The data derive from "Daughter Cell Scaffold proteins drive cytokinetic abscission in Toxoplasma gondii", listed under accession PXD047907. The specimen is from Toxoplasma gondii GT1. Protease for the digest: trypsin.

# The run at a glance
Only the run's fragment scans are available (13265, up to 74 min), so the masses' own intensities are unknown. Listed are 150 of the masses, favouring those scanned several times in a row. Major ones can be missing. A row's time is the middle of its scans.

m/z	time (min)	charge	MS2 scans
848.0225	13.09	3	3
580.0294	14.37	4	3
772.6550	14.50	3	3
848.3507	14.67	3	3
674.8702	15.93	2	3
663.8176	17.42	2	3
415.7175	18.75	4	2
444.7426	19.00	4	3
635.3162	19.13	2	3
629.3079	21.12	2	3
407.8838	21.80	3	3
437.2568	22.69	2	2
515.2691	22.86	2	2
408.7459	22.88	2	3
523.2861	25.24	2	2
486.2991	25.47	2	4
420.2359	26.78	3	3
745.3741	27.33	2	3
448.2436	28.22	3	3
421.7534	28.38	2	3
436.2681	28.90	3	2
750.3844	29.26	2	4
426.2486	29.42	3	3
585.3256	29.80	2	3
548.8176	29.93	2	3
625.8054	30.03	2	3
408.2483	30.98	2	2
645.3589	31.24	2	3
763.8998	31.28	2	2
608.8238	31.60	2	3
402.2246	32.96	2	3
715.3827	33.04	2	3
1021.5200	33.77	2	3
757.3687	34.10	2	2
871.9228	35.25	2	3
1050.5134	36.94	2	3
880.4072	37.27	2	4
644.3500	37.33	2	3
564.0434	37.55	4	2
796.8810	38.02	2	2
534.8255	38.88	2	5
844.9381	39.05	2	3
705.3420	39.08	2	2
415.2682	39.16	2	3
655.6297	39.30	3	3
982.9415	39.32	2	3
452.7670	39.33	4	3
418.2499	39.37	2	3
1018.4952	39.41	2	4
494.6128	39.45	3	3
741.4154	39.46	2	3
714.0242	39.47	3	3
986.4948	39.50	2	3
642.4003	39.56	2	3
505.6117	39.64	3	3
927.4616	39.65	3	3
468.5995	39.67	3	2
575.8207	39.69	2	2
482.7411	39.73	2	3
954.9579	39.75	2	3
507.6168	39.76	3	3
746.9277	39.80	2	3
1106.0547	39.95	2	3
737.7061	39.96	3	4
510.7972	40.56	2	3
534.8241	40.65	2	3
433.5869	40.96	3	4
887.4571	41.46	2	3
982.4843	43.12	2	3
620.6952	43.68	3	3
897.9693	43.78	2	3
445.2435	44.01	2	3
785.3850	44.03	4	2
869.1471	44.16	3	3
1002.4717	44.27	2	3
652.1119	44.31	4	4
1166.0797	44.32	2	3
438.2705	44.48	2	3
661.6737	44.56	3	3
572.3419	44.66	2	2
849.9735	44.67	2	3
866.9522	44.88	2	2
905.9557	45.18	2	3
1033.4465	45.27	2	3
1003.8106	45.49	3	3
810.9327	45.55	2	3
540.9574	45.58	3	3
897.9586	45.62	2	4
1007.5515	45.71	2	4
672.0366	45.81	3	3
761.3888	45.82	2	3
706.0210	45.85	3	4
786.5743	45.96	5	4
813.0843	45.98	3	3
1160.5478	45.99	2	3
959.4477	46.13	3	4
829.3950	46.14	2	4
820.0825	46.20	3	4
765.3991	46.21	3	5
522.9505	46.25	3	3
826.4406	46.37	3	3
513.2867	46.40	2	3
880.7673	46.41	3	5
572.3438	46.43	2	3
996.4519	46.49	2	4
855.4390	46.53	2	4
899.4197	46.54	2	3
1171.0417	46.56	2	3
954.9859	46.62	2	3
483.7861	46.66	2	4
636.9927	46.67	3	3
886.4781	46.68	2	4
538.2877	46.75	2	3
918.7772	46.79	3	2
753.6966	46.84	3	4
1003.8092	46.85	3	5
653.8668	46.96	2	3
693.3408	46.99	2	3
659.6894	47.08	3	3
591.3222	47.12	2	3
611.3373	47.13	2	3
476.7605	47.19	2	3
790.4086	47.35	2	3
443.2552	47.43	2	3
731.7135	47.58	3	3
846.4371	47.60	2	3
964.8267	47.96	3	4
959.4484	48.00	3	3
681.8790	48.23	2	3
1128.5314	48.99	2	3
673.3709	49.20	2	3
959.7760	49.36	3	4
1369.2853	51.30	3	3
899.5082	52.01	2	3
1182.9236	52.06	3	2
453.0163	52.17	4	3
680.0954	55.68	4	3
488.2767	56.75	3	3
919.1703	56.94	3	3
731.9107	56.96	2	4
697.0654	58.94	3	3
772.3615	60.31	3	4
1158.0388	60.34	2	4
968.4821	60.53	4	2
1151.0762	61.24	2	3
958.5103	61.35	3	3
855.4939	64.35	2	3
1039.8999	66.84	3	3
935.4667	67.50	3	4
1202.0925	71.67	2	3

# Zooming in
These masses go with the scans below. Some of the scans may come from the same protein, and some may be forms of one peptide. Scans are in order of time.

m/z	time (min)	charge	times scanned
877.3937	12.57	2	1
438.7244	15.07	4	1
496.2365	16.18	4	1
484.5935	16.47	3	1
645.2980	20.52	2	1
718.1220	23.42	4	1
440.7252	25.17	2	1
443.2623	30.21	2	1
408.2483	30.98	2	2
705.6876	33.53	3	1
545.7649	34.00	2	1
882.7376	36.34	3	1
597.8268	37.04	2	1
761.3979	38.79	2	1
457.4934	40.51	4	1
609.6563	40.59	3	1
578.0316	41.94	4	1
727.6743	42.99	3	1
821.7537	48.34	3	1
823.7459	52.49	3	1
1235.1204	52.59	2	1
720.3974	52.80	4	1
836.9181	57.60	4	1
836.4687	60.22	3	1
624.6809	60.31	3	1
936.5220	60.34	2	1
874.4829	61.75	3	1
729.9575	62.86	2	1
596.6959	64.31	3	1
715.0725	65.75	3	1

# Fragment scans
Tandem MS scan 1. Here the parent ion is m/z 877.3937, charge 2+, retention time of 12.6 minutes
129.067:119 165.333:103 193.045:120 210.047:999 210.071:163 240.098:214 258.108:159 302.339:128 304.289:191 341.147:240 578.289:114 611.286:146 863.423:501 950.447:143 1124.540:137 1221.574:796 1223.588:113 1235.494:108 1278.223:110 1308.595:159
Proposed sequence: EQTSSPSSSPSTTASSGR
Confidence in the match: probable
Lower-ranked matches: none in contention
Assigned peaks: 240.098 b2-H2O+, 258.108 b2+, 341.147 b3-H2O+, 578.289 y6+, 611.286 y13++, 863.423 y9+, 950.447 y10+, 1124.540 y12+, 1221.574 y13+, 1308.595 y14+

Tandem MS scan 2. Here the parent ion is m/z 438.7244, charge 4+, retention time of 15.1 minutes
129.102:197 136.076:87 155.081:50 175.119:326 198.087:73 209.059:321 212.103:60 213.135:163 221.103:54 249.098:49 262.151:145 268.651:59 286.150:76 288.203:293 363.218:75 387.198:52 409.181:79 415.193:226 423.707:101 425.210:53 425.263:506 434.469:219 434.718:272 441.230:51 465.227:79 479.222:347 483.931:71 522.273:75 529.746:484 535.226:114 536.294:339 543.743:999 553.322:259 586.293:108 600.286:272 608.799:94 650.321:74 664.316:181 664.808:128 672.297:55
Proposed sequence: REEEREQEIQHLR
Confidence in the match: confident
Lower-ranked matches: none in contention
Assigned peaks: 175.119 y1+, 213.135 y3++, 268.651 y4-NH3++, 286.150 b2+, 288.203 y2+, 387.198 a3+, 415.193 b3+, 425.263 y3+, 434.469 precursor-NH3++++, 434.718 precursor-NH3++++ M+1, 479.222 b7++, 535.226 b8-NH3++, 536.294 y4-NH3+, 543.743 b8++, 553.322 y4+, 600.286 b9++, 664.316 b10++

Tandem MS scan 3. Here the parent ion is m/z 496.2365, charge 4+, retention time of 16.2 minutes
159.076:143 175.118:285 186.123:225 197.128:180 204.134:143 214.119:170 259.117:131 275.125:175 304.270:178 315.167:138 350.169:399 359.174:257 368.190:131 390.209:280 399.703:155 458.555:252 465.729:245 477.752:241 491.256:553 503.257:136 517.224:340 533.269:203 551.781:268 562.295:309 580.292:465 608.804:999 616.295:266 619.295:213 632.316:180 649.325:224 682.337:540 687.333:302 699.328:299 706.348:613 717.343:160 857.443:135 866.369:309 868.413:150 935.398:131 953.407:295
Proposed sequence: HHGGQVTVNVSC[+57.0215]GSATSQR
Confidence in the match: confident
Lower-ranked matches: none in contention
Assigned peaks: 159.076 internal-SA, 175.118 y1+, 186.123 internal-VN-CO, 214.119 internal-VN, 259.117 b5++, 275.125 b2+, 315.167 internal-TVN, 350.169 b7-H2O++, 359.174 b7++, 390.209 y3+, 399.703 b8-H2O++, 465.729 b9++, 491.256 y4+, 517.224 b5+, 562.295 y5+, 616.295 b6+, 649.325 y6+, 699.328 b7-H2O+, 706.348 y7+, 717.343 b7+, 866.369 y8+, 935.398 y9-H2O+, 953.407 y9+

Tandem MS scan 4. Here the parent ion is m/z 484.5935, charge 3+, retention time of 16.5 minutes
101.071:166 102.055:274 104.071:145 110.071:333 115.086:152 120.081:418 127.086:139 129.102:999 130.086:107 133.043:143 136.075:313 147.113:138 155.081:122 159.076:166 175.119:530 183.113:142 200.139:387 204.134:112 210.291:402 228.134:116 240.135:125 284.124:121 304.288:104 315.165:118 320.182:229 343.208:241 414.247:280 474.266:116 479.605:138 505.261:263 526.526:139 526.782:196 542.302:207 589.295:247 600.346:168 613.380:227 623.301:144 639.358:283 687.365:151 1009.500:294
Proposed sequence: NLSKPGESPQAPAR
Confidence in the match: confident
Lower-ranked matches: none in contention
Assigned peaks: 101.071 Q immonium, 102.055 E immonium, 175.119 y1+, 200.139 a2+, 228.134 b2+, 240.135 internal-APA, 284.124 internal-PGE, 315.165 b3+, 320.182 y6++, 343.208 y3+, 414.247 y4+, 505.261 y10++, 542.302 y5+, 639.358 y6+, 1009.500 y10+

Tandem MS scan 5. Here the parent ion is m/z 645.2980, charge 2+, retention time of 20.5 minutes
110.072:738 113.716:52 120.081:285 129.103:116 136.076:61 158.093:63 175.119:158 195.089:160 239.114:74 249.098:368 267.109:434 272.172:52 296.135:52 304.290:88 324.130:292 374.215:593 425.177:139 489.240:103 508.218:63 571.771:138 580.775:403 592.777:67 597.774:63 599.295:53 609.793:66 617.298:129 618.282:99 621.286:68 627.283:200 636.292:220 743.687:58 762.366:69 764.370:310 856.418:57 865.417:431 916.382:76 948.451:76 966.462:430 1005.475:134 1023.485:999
Proposed sequence: GTHETKDQSMR
Confidence in the match: probable
Lower-ranked matches: none in contention
Assigned peaks: 110.072 H immonium, 158.093 y1-NH3+, 175.119 y1+, 296.135 b3+, 425.177 b4+, 508.218 b5-H2O+, 636.292 precursor-H2O++, 764.370 y6+, 865.417 y7+

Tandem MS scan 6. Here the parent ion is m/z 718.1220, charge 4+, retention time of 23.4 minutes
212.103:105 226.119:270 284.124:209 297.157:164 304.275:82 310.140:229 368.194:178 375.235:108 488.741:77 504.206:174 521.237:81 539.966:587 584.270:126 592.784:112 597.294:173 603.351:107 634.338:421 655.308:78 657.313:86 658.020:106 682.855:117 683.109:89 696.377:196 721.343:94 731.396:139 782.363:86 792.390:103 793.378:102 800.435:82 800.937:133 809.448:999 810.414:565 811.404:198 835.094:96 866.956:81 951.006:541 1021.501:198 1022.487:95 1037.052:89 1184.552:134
Proposed sequence: AAPQAASEATAPADPESPPTRPSQRPLR
Confidence in the match: probable
Lower-ranked matches: none in contention
Assigned peaks: 226.119 internal-PQ, 284.124 internal-PAD, 297.157 internal-APQ, 368.194 b4+, 539.966 y14+++, 584.270 internal-PQAASE, 597.294 b7+, 634.338 y17+++, 658.020 y18+++, 800.435 y14-H2O++, 800.937 y14-NH3++, 809.448 y14++, 866.956 y15++, 951.006 y17++, 1037.052 y19++

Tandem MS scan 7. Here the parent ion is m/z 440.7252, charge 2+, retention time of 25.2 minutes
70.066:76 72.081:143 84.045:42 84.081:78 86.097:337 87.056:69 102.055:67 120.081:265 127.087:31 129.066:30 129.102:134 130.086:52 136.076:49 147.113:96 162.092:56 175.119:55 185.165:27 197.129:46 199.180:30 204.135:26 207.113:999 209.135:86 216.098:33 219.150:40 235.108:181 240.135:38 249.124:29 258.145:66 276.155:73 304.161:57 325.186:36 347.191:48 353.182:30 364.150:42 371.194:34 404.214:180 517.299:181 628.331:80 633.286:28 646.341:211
Proposed sequence: SFELGAEK
Confidence in the match: confident
Lower-ranked matches: none in contention
Assigned peaks: 84.045 E-H2O immonium, 84.081 K-NH3 immonium, 86.097 L/I immonium, 102.055 E immonium, 120.081 F immonium, 129.066 internal-GA, 129.102 y1-H2O+, 130.086 y1-NH3+, 147.113 y1+, 207.113 a2+, 235.108 b2+, 258.145 y2-H2O+, 276.155 y2+, 347.191 y3+, 364.150 b3+, 371.194 internal-ELGA, 404.214 y4+, 517.299 y5+, 628.331 y6-H2O+, 646.341 y6+

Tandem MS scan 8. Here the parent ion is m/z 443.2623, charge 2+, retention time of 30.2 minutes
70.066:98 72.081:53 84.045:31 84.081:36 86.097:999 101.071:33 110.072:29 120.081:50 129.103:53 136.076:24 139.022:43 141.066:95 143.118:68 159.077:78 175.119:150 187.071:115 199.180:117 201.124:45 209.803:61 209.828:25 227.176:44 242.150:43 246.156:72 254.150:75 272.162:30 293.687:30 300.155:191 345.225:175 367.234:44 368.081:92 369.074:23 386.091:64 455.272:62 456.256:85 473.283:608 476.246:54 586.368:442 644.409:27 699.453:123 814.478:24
Proposed sequence: ADLLQVAR
Confidence in the match: confident
Lower-ranked matches: none in contention
Assigned peaks: 72.081 V immonium, 84.045 Q-NH3 immonium, 86.097 L/I immonium, 101.071 Q immonium, 159.077 a2+, 175.119 y1+, 187.071 b2+, 199.180 internal-LL-CO, 227.176 internal-LL, 242.150 internal-LQ, 246.156 y2+, 272.162 a3+, 293.687 y5++, 300.155 b3+, 345.225 y3+, 455.272 y4-H2O+, 456.256 y4-NH3+, 473.283 y4+, 586.368 y5+, 699.453 y6+, 814.478 y7+

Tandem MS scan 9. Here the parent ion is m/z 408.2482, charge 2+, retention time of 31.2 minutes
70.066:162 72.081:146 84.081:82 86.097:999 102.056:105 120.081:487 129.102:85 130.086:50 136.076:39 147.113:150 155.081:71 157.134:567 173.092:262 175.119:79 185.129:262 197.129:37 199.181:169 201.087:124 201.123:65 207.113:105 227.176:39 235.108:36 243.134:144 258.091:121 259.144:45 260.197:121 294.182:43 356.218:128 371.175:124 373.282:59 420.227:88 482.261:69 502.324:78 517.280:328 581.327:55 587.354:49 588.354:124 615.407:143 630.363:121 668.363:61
Proposed sequence: AEIELLK
Confidence in the match: probable
Lower-ranked matches: none in contention
Assigned peaks: 84.081 K-NH3 immonium, 86.097 L/I immonium, 102.056 E immonium, 129.102 y1-H2O+, 130.086 y1-NH3+, 147.113 y1+, 173.092 a2+, 201.087 b2+, 260.197 y2+, 356.218 internal-IEL, 373.282 y3+, 502.324 y4+, 615.407 y5+

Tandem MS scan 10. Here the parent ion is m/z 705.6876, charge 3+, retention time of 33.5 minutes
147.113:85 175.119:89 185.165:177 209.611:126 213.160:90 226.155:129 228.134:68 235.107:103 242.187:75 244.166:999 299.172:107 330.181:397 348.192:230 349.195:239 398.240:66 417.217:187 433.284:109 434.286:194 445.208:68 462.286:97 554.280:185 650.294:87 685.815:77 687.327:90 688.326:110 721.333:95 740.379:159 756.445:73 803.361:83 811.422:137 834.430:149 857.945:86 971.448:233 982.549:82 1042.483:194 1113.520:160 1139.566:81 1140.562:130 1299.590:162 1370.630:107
Proposed sequence: IVQGLYAAGEAAC[+57.0215]ASVHGANR
Confidence in the match: confident
Lower-ranked matches: none in contention
Assigned peaks: 175.119 y1+, 185.165 a2+, 213.160 b2+, 299.172 internal-QGL, 348.192 internal-LYA, 398.240 b4+, 417.217 y4+, 554.280 y5+, 650.294 y13++, 685.815 y14++, 721.333 y15++, 740.379 y7+, 811.422 y8+, 971.448 y9+, 1042.483 y10+, 1113.520 y11+, 1299.590 y13+, 1370.630 y14+

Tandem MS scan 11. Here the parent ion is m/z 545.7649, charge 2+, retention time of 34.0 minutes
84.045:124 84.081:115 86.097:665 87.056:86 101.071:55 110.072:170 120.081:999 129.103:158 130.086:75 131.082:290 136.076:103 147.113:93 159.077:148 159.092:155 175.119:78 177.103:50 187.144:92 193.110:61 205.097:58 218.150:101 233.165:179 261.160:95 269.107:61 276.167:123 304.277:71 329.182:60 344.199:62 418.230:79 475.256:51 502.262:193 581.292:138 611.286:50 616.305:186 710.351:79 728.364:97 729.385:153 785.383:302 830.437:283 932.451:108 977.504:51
Proposed sequence: SAFGFYAEAK
Confidence in the match: confident
Lower-ranked matches: none in contention
Assigned peaks: 84.045 E-H2O immonium, 84.081 K-NH3 immonium, 120.081 F immonium, 129.103 y1-H2O+, 130.086 y1-NH3+, 131.082 a2+, 136.076 Y immonium, 147.113 y1+, 159.077 b2+, 177.103 internal-FG-CO, 205.097 internal-FG, 218.150 y2+, 329.182 y3-H2O+, 418.230 y4+, 581.292 y5+, 710.351 y6-H2O+, 728.364 y6+, 785.383 y7+, 932.451 y8+
Looks chimeric with: LFTLNPETR (2+, m/z 545.80): 175.119 y1+, 261.160 b2+, 276.167 y2+, 502.262 y4+, 616.305 y5+, 729.385 y6+, 830.437 y7+, 977.504 y8+

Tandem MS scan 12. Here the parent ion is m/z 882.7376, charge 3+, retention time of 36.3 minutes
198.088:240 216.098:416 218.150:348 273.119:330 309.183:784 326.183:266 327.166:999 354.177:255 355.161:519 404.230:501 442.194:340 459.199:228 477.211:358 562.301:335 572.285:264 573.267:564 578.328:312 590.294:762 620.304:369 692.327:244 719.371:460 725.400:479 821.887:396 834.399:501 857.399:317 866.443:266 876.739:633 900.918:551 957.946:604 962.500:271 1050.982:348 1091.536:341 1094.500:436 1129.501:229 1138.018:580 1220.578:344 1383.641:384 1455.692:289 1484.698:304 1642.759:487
Proposed sequence: QSGVSSWNSAGTTYEEKDVSEWAK
Confidence in the match: confident
Lower-ranked matches: none in contention
Assigned peaks: 198.088 b2-H2O+, 216.098 b2+, 218.150 y2+, 273.119 b3+, 354.177 b4-H2O+, 355.161 b4-NH3+, 404.230 y3+, 442.194 b5-NH3+, 459.199 internal-WNSA, 620.304 y5+, 692.327 y11++, 719.371 y6+, 821.887 y14++, 834.399 y7+, 857.399 y15++, 876.739 precursor-H2O+++, 900.918 y16++, 957.946 y17++, 962.500 y8+, 1050.982 y18++, 1091.536 y9+, 1094.500 y19++, 1129.501 y20-NH3++, 1138.018 y20++, 1220.578 y10+, 1383.641 y11+, 1484.698 y12+, 1642.759 y14+

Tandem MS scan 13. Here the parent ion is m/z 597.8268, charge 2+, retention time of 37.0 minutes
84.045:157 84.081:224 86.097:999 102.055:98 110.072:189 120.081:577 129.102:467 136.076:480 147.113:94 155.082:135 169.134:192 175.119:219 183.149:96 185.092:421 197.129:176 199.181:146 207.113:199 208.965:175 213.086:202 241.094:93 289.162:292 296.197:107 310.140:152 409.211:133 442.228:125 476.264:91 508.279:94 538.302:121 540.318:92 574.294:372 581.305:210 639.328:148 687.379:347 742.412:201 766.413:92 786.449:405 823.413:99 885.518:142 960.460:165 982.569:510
Proposed sequence: DPPVVLGIDNR
Confidence in the match: confident
Lower-ranked matches: none in contention
Assigned peaks: 86.097 L/I immonium, 169.134 internal-PV-CO, 175.119 y1+, 185.092 a2+, 197.129 internal-PV, 213.086 b2+, 289.162 y2+, 296.197 internal-PVV, 310.140 b3+, 409.211 b4+, 508.279 b5+, 540.318 y10++, 574.294 y5+, 687.379 y6+, 786.449 y7+, 885.518 y8+, 982.569 y9+

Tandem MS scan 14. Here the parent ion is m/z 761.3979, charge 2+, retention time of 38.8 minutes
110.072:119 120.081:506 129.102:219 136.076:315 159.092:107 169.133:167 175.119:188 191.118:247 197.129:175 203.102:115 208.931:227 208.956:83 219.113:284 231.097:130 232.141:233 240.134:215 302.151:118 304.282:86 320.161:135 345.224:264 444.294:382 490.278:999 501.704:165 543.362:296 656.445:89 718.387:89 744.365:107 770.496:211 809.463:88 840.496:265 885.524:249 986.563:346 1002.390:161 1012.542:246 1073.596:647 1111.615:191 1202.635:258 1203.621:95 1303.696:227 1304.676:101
Proposed sequence: FATESTDNLVVLGR
Confidence in the match: confident
Lower-ranked matches: none in contention
Assigned peaks: 120.081 F immonium, 175.119 y1+, 191.118 a2+, 203.102 internal-TE-CO, 219.113 b2+, 231.097 internal-TE, 232.141 y2+, 302.151 b3-H2O+, 320.161 b3+, 345.224 y3+, 444.294 y4+, 543.362 y5+, 656.445 y6+, 770.496 y7+, 885.524 y8+, 986.563 y9+, 1073.596 y10+, 1202.635 y11+, 1303.696 y12+

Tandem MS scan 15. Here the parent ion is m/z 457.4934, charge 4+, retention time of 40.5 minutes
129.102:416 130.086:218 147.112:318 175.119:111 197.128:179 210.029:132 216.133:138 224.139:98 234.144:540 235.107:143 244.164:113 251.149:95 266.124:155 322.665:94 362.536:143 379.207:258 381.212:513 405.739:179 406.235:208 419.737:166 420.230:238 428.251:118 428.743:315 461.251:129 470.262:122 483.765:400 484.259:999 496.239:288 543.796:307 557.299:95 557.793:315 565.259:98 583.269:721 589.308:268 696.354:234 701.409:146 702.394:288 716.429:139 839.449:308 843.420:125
Proposed sequence: QLVHQIHQFLSDFSK
Confidence in the match: confident
Lower-ranked matches: none in contention
Assigned peaks: 129.102 y1-H2O+, 130.086 y1-NH3+, 147.112 y1+, 216.133 y2-H2O+, 224.139 b2-H2O+, 234.144 y2+, 235.107 internal-FS, 251.149 internal-IH, 266.124 internal-HQ, 379.207 internal-HQI, 381.212 y3+, 419.737 b7-H2O++, 420.230 b7-NH3++, 428.743 b7++, 461.251 b4-NH3+, 483.765 b8-H2O++, 484.259 b8-NH3++, 496.239 y4+, 557.299 b9-H2O++, 557.793 b9-NH3++, 565.259 y5-H2O+, 583.269 y5+, 589.308 b5-NH3+, 696.354 y6+, 701.409 b6-H2O+, 702.394 b6-NH3+, 839.449 b7-NH3+, 843.420 y7+

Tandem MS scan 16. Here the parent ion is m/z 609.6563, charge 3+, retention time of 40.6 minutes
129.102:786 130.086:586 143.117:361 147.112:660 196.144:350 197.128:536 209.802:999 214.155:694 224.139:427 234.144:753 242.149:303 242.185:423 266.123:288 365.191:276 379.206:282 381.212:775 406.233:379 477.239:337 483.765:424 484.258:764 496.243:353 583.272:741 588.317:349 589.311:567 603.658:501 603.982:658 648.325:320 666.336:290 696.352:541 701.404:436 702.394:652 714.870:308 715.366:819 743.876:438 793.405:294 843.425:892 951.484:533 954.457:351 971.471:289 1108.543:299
Same neutral mass as scan 15, in a different charge state and at about the same time. Shared peaks include scan 15's y1+, y2+, y3+, y4+, y5+, y6+ and y7+.
Proposed sequence: QLVHQIHQFLSDFSK
Confidence in the match: confident
Lower-ranked matches: none in contention
Assigned peaks: 129.102 y1-H2O+, 130.086 y1-NH3+, 147.112 y1+, 214.155 a2+, 224.139 b2-H2O+, 234.144 y2+, 242.149 b2+, 266.123 internal-HQ, 365.191 internal-VHQ, 379.206 internal-HQI, 381.212 y3+, 477.239 y8-H2O++, 483.765 b8-H2O++, 484.258 b8-NH3++, 496.243 y4+, 583.272 y5+, 588.317 b5-H2O+, 589.311 b5-NH3+, 603.658 precursor-H2O+++, 603.982 precursor-NH3+++, 666.336 y11-H2O++, 696.352 y6+, 701.404 b6-H2O+, 702.394 b6-NH3+, 714.870 b12-H2O++, 715.366 b12-NH3++, 743.876 y12++, 793.405 y13++, 843.425 y7+, 954.457 y8-NH3+, 971.471 y8+, 1108.543 y9+

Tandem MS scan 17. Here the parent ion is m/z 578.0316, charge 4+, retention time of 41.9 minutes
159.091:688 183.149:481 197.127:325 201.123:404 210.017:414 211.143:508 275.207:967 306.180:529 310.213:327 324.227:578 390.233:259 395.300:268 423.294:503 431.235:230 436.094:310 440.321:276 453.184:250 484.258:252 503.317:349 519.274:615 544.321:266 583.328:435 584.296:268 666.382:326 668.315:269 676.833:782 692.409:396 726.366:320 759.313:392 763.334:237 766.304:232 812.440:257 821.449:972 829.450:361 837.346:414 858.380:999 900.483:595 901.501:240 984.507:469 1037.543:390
Proposed sequence: VPLLC[+57.0215]C[+57.0215]DVWEHAYYLDKK
Confidence in the match: confident
Lower-ranked matches: none in contention
Assigned peaks: 159.091 W immonium, 183.149 internal-PL-CO, 197.127 b2+, 211.143 internal-PL, 275.207 y2+, 310.213 b3+, 324.227 internal-PLL, 390.233 y3+, 395.300 a4+, 423.294 b4+, 436.094 internal-C[+57.0215]C[+57.0215]D, 453.184 internal-WEH, 484.258 internal-PLLC[+57.0215], 503.317 y4+, 519.274 y8++, 583.328 b5+, 666.382 y5+, 668.315 y10-NH3++, 676.833 y10++, 726.366 y11++, 759.313 internal-PLLC[+57.0215]C[+57.0215]D, 829.450 y6+, 858.380 b7+, 900.483 y7+, 1037.543 y8+

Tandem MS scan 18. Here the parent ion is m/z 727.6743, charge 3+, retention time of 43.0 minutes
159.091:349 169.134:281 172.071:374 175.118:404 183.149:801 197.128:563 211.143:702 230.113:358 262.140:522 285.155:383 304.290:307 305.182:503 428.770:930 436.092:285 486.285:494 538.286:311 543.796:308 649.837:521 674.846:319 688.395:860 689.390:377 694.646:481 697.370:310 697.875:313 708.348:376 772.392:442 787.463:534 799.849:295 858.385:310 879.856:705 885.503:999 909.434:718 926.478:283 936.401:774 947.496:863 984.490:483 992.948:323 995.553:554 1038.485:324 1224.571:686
Relative to scan 17, the neutral mass is about 128.10 Da lighter. The peaks in common include that scan's b2+ and b7+. Shifted by that mass: that scan's y3+ to 262.140 (y2+ here), y5+ to 538.286 (y4+ here), y7+ to 772.392 (y6+ here), y8+ to 909.434 (y7+ here).
Proposed sequence: VPLLC[+57.0215]C[+57.0215]DVWEHAYYLDK
Confidence in the match: confident
Lower-ranked matches: none in contention
Assigned peaks: 159.091 W immonium, 169.134 a2+, 197.128 b2+, 262.140 y2+, 436.092 internal-C[+57.0215]C[+57.0215]D, 538.286 y4+, 772.392 y6+, 799.849 y12++, 858.385 b7+, 879.856 y13++, 909.434 y7+, 936.401 y14++, 992.948 y15++, 1038.485 y8+, 1224.571 y9+

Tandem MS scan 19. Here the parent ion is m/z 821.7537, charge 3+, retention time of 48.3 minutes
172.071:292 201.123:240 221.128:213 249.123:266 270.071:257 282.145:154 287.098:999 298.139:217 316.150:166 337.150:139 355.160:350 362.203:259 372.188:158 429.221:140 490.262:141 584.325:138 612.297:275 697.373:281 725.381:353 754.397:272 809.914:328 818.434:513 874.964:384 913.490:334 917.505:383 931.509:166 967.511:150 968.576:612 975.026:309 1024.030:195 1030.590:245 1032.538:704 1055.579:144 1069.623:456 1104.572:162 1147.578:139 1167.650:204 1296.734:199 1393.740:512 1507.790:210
Proposed sequence: GNDIDSLLQNPEHLVNTLQGSAK
Confidence in the match: confident
Lower-ranked matches: none in contention
Assigned peaks: 172.071 b2+, 201.123 y2-NH3+, 270.071 b3-NH3+, 287.098 b3+, 298.139 internal-IDS-H2O, 316.150 internal-IDS, 362.203 y4+, 490.262 y5+, 584.325 y11++, 697.373 y13++, 754.397 y14++, 809.914 y15-NH3++, 818.434 y8+, 874.964 y16++, 917.505 y9+, 931.509 y17++, 975.026 y18++, 1024.030 y19-NH3++, 1030.590 y10+, 1032.538 y19++, 1167.650 y11+, 1393.740 y13+, 1507.790 y14+

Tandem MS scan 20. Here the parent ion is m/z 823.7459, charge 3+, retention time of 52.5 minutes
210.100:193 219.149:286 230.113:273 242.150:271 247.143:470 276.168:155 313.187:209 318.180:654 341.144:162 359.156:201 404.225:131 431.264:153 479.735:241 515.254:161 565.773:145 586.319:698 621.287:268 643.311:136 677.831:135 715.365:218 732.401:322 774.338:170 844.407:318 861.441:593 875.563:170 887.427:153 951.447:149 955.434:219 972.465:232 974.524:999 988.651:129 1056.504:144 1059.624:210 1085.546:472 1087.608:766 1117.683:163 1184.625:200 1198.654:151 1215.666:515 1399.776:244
Proposed sequence: TQEWSAAIAAANAVLQEEPENVK
Confidence in the match: probable
Lower-ranked matches: none in contention
Assigned peaks: 230.113 b2+, 341.144 b3-H2O+, 359.156 b3+, 586.319 y5+, 715.365 y6+, 774.338 b7+, 844.407 y7+, 887.427 b8+, 955.434 y8-NH3+, 972.465 y8+, 1085.546 y9+, 1184.625 y10+

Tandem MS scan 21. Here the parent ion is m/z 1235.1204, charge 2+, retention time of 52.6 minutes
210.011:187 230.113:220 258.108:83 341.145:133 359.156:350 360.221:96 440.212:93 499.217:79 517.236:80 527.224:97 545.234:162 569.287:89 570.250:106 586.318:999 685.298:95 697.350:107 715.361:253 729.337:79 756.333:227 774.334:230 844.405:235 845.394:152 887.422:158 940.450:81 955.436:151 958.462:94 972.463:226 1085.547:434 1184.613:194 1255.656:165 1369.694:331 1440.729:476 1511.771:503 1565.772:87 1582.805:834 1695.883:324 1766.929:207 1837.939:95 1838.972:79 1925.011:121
Same neutral mass as scan 20, at another charge and at about the same time. The peaks in common include that scan's b7+, b8+, y5+, y6+, y7+, y8+, y9+ and y10+.
Proposed sequence: TQEWSAAIAAANAVLQEEPENVK
Confidence in the match: confident
Lower-ranked matches: none in contention
Assigned peaks: 230.113 b2+, 258.108 internal-QE, 341.145 b3-H2O+, 359.156 b3+, 360.221 y3+, 440.212 internal-PENV, 517.236 a4+, 527.224 b4-H2O+, 545.234 b4+, 569.287 y5-NH3+, 586.318 y5+, 685.298 b6-H2O+, 697.350 y6-H2O+, 715.361 y6+, 756.333 b7-H2O+, 774.334 b7+, 844.405 y7+, 887.422 b8+, 940.450 b9-H2O+, 955.436 y8-NH3+, 958.462 b9+, 972.463 y8+, 1085.547 y9+, 1184.613 y10+, 1255.656 y11+, 1369.694 y12+, 1440.729 y13+, 1511.771 y14+, 1565.772 y15-NH3+, 1582.805 y15+, 1695.883 y16+, 1766.929 y17+, 1925.011 y19+

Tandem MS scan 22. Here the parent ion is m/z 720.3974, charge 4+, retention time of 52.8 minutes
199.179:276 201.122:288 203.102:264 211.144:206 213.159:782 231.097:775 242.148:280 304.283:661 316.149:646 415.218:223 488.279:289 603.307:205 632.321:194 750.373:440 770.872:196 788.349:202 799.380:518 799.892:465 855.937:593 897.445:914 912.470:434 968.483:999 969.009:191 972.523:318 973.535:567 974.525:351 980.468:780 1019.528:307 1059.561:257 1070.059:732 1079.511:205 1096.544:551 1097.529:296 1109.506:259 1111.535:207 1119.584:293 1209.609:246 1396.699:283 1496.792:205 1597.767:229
Proposed sequence: IVISDLVTTLLLGTTTKEPNHSC[+57.0215]PLR
Confidence in the match: probable
Lower-ranked matches: none in contention
Assigned peaks: 213.159 b2+, 316.149 internal-ISD, 415.218 internal-VISD, 632.321 y5+, 770.872 y13++, 799.380 y14++, 855.937 y15++, 912.470 y16++, 969.009 y17++, 980.468 y8+, 1019.528 y18++, 1070.059 y19++, 1109.506 y9+, 1119.584 y20++, 1597.767 y14+

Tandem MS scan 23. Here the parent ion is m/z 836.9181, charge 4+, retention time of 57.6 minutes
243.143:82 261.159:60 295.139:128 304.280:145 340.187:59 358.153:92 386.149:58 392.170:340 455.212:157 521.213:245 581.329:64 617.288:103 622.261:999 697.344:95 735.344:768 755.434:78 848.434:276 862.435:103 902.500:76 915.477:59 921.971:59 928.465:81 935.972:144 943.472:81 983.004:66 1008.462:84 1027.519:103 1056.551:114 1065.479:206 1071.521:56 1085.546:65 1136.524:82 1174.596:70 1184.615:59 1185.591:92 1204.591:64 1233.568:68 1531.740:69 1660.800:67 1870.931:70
Proposed sequence: AGLPLEDLEFVQFHPTGIFPAGC[+57.0215]LITEGC[+57.0215]R
Confidence in the match: probable
Lower-ranked matches: none in contention
Assigned peaks: 261.159 internal-IF, 340.187 internal-PLE, 386.149 internal-PAGC[+57.0215], 392.170 y3+, 455.212 internal-PLED, 521.213 y4+, 581.329 b6+, 617.288 y11++, 622.261 y5+, 697.344 internal-PLEDLE, 735.344 y6+, 848.434 y7+, 983.004 b18++, 1008.462 y8+, 1056.551 b19++, 1065.479 y9+, 1085.546 b10+, 1136.524 y10+, 1184.615 b11+, 1233.568 y11+

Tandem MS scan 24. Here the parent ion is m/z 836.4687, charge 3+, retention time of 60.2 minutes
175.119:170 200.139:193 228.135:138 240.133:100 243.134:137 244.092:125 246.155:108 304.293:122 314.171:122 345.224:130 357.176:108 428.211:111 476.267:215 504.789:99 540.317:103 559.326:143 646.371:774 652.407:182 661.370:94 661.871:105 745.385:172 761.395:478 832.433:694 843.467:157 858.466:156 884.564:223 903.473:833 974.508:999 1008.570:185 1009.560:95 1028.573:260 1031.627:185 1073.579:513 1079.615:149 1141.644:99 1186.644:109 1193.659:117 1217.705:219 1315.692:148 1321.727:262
Proposed sequence: IEKPIALENIAEIVAAADGIMVAR
Confidence in the match: confident
Lower-ranked matches: none in contention
Assigned peaks: 175.119 y1+, 200.139 internal-NI-CO, 228.135 internal-NI, 243.134 b2+, 244.092 internal-EN, 246.155 y2+, 314.171 internal-ALE, 345.224 y3+, 357.176 internal-LEN, 428.211 internal-ALEN, 476.267 y4+, 504.789 b9++, 646.371 y6+, 652.407 b6+, 661.370 b12++, 661.871 b12++ M+1, 761.395 y7+, 832.433 y8+, 903.473 y9+, 974.508 y10+, 1008.570 b9+, 1073.579 y11+, 1315.692 y13+, 1321.727 b12+

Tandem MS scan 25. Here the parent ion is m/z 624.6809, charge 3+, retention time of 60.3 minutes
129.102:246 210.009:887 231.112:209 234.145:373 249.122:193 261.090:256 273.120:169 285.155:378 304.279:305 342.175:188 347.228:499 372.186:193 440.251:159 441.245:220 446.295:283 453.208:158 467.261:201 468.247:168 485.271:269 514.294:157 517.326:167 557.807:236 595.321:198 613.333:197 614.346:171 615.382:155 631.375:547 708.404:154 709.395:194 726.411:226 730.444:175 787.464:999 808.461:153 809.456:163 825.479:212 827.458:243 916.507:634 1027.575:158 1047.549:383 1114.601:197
Proposed sequence: LSANVIGAVMEGVNAVISK
Confidence in the match: confident
Lower-ranked matches: none in contention
Assigned peaks: 129.102 y1-H2O+, 234.145 y2+, 261.090 internal-ME, 273.120 internal-SAN, 285.155 internal-ANV, 342.175 internal-GVNA, 347.228 y3+, 372.186 internal-SANV, 446.295 y4+, 467.261 b5-H2O+, 468.247 b5-NH3+, 485.271 b5+, 614.346 y6-NH3+, 631.375 y6+, 708.404 b8-H2O+, 726.411 b8+, 730.444 y7+, 787.464 y8+, 808.461 b9-NH3+, 825.479 b9+, 827.458 y17-H2O++, 916.507 y9+, 1047.549 y10+

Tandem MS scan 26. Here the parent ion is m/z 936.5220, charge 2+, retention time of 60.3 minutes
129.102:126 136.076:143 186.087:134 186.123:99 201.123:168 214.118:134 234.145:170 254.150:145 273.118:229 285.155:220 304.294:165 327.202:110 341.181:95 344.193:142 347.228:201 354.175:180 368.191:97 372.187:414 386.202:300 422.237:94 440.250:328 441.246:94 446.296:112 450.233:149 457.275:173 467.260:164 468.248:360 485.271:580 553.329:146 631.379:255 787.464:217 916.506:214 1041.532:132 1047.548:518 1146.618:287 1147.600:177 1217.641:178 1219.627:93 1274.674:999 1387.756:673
The same neutral mass as scan 25, at another charge and at about the same time. Shared peaks include that scan's b5+, y2+, y3+, y4+, y6+, y8+, y9+ and y10+.
Proposed sequence: LSANVIGAVMEGVNAVISK
Confidence in the match: confident
Lower-ranked matches: none in contention
Assigned peaks: 129.102 y1-H2O+, 186.087 internal-AN, 186.123 internal-NV-CO, 201.123 b2+, 214.118 internal-NV, 234.145 y2+, 254.150 b3-H2O+, 273.118 internal-SAN, 285.155 internal-ANV, 327.202 internal-NVI, 347.228 y3+, 368.191 b4-H2O+, 372.187 internal-SANV, 386.202 b4+, 446.296 y4+, 457.275 a5+, 467.260 b5-H2O+, 468.248 b5-NH3+, 485.271 b5+, 631.379 y6+, 787.464 y8+, 916.506 y9+, 1047.548 y10+, 1146.618 y11+, 1217.641 y12+, 1274.674 y13+, 1387.756 y14+

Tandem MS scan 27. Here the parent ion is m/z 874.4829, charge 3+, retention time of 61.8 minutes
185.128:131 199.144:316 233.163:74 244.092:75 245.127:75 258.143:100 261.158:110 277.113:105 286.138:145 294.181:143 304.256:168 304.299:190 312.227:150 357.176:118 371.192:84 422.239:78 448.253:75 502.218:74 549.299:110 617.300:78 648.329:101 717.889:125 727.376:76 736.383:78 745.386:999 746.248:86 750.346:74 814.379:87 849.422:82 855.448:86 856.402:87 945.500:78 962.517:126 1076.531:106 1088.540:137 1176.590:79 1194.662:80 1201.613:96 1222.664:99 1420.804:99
Proposed sequence: VVLFLNELEHILLNTQPPEFQK
Confidence in the match: probable
Lower-ranked matches: none in contention
Assigned peaks: 199.144 b2+, 233.163 internal-LF-CO, 244.092 internal-NE, 258.143 y2-NH3+, 261.158 internal-LF, 312.227 b3+, 357.176 internal-LNE, 422.239 y3+, 648.329 y5+, 727.376 y6-H2O+, 745.386 y6+, 855.448 y7-H2O+, 1088.540 y9+, 1194.662 b10+, 1201.613 y10+, 1420.804 b12+

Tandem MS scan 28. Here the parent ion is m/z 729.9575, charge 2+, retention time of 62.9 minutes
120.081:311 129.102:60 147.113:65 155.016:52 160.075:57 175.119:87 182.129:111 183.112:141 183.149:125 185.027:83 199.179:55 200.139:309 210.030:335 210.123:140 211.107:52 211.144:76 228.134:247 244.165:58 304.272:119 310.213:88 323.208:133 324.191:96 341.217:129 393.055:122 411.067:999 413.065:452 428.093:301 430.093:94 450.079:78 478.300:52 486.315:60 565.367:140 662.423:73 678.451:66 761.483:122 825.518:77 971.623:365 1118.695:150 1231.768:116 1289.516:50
Proposed sequence: QVIFPIVIAALFK
Confidence in the match: confident
Lower-ranked matches: none in contention
Assigned peaks: 120.081 F immonium, 129.102 y1-H2O+, 147.113 y1+, 200.139 a2+, 210.123 b2-H2O+, 211.107 b2-NH3+, 228.134 b2+, 310.213 internal-PIV, 323.208 b3-H2O+, 324.191 b3-NH3+, 341.217 b3+, 478.300 y4+, 486.315 y9++, 565.367 internal-PIVIAA, 662.423 y6+, 761.483 y7+, 971.623 y9+, 1118.695 y10+, 1231.768 y11+

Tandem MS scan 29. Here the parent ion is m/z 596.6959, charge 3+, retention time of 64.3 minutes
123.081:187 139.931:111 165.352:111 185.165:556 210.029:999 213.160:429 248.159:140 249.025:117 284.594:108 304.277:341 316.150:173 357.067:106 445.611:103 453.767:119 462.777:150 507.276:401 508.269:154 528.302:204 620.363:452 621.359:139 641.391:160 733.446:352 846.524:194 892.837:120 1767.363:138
Proposed sequence: IVISDLVTTLLLGTTTK
Confidence in the match: confident
Lower-ranked matches: none in contention
Assigned peaks: 185.165 a2+, 213.160 b2+, 248.159 y2+, 316.150 internal-ISD, 507.276 y5+, 528.302 b5+, 620.363 y6+, 641.391 b6+, 733.446 y7+, 846.524 y8+

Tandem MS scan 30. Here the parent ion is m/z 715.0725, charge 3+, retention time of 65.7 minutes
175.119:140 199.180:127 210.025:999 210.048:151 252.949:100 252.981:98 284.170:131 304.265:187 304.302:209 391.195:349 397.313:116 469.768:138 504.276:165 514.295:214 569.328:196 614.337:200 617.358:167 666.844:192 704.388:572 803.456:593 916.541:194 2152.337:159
Proposed sequence: LLASTQAATVAEALVSLLSER
Confidence in the match: probable
Lower-ranked matches: none in contention
Assigned peaks: 175.119 y1+, 199.180 a2+, 391.195 y3+, 504.276 y4+, 614.337 b6+, 617.358 y5+, 704.388 y6+, 803.456 y7+, 916.541 y8+

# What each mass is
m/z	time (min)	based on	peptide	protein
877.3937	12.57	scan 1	EQTSSPSSSPSTTASSGR	peptidylprolyl isomerase (S7W2F0)
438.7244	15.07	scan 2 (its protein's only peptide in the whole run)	REEEREQEIQHLR	Surface antigen repeat-containing protein (S7UP73) (rests on one peptide)
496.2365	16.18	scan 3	HHGGQVTVNVSC[+57.0215]GSATSQR	non-specific serine/threonine protein kinase (S7V1I8)
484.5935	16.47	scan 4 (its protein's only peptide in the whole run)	NLSKPGESPQAPAR	Kelch repeat-containing protein (S7VV31) (rests on one peptide)
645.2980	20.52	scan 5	GTHETKDQSMR	Chorein N-terminal domain-containing protein (S7WGQ3)
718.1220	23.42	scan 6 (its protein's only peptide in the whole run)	AAPQAASEATAPADPESPPTRPSQRPLR	Uncharacterized protein (S7UVE0) (rests on one peptide)
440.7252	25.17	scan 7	SFELGAEK	Ribosomal protein RPL44 (A0A125YNY0)
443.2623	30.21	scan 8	ADLLQVAR	peptidylprolyl isomerase (S7W2F0)
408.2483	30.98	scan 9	AEIELLK	non-specific serine/threonine protein kinase (S7V1I8)
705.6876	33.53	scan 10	IVQGLYAAGEAAC[+57.0215]ASVHGANR	Succinate dehydrogenase [ubiquinone] flavoprotein subunit, mitochondrial (A0A125YLN0)
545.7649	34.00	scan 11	SAFGFYAEAK	peptidylprolyl isomerase (S7W2F0)
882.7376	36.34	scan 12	QSGVSSWNSAGTTYEEKDVSEWAK	peptidylprolyl isomerase (S7W2F0)
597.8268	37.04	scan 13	DPPVVLGIDNR	K Homology domain-containing protein (S7US57)
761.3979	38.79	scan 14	FATESTDNLVVLGR	pyruvate kinase (S7UMH6)
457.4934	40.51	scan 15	QLVHQIHQFLSDFSK	peptidylprolyl isomerase (S7W2F0)
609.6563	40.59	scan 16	QLVHQIHQFLSDFSK	peptidylprolyl isomerase (S7W2F0)
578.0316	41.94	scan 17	VPLLC[+57.0215]C[+57.0215]DVWEHAYYLDKK	Superoxide dismutase [Fe] (S7UM71)
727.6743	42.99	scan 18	VPLLC[+57.0215]C[+57.0215]DVWEHAYYLDK	Superoxide dismutase [Fe] (S7UM71)
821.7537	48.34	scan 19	GNDIDSLLQNPEHLVNTLQGSAK	peptidylprolyl isomerase (S7W2F0)
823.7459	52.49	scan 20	TQEWSAAIAAANAVLQEEPENVK	peptidylprolyl isomerase (S7W2F0)
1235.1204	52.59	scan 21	TQEWSAAIAAANAVLQEEPENVK	peptidylprolyl isomerase (S7W2F0)
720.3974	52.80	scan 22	IVISDLVTTLLLGTTTKEPNHSC[+57.0215]PLR	K Homology domain-containing protein (S7US57)
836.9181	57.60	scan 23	AGLPLEDLEFVQFHPTGIFPAGC[+57.0215]LITEGC[+57.0215]R	Succinate dehydrogenase [ubiquinone] flavoprotein subunit, mitochondrial (A0A125YLN0)
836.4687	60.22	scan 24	IEKPIALENIAEIVAAADGIMVAR	pyruvate kinase (S7UMH6)
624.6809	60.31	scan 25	LSANVIGAVMEGVNAVISK	K Homology domain-containing protein (S7US57)
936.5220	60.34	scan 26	LSANVIGAVMEGVNAVISK	K Homology domain-containing protein (S7US57)
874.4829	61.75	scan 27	VVLFLNELEHILLNTQPPEFQK	Serine/threonine protein phosphatase 2A regulatory subunit (S7V0T3)
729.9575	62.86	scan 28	QVIFPIVIAALFK	Serine/threonine protein phosphatase 2A regulatory subunit (S7V0T3)
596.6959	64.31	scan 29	IVISDLVTTLLLGTTTK	K Homology domain-containing protein (S7US57)
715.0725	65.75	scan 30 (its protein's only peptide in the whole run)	LLASTQAATVAEALVSLLSER	Uncharacterized protein (S7UMH2) (rests on one peptide)

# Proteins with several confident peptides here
- Scans 1, 8, 11, 12, 15, 16, 19, 20 and 21: 7 peptides of peptidylprolyl isomerase (TGGT1_314100, S7W2F0). These scans cover residues 118-140, 150-167, 271-288, 372-395, 410-432 and 564-578 of its 580 residues.
- Scans 3 and 9: 2 peptides of non-specific serine/threonine protein kinase (TGGT1_217600, S7V1I8). These scans cover residues 115-133 and 227-233 of its 666 residues.
- Scans 10 and 23: 2 peptides of Succinate dehydrogenase [ubiquinone] flavoprotein subunit, mitochondrial (TGGT1_215590, A0A125YLN0). These scans cover residues 299-328 and 451-471 of its 669 residues.
- Scans 13, 22, 25, 26 and 29: 4 peptides of K Homology domain-containing protein (TGGT1_241170, S7US57). These scans cover residues 463-473, 703-728 and 1094-1112 of its 1275 residues.
- Scans 14 and 24: 2 peptides of pyruvate kinase (TGGT1_299070, S7UMH6). These scans cover residues 625-648 and 943-956 of its 988 residues.
- Scans 17 and 18: 2 peptides of Superoxide dismutase [Fe] (TGGT1_316330, S7UM71). These scans cover residues 240-257 of its 287 residues.
- Scans 27 and 28: 2 peptides of Serine/threonine protein phosphatase 2A regulatory subunit (TGGT1_246510, S7V0T3). These scans cover residues 422-443 and 485-497 of its 578 residues.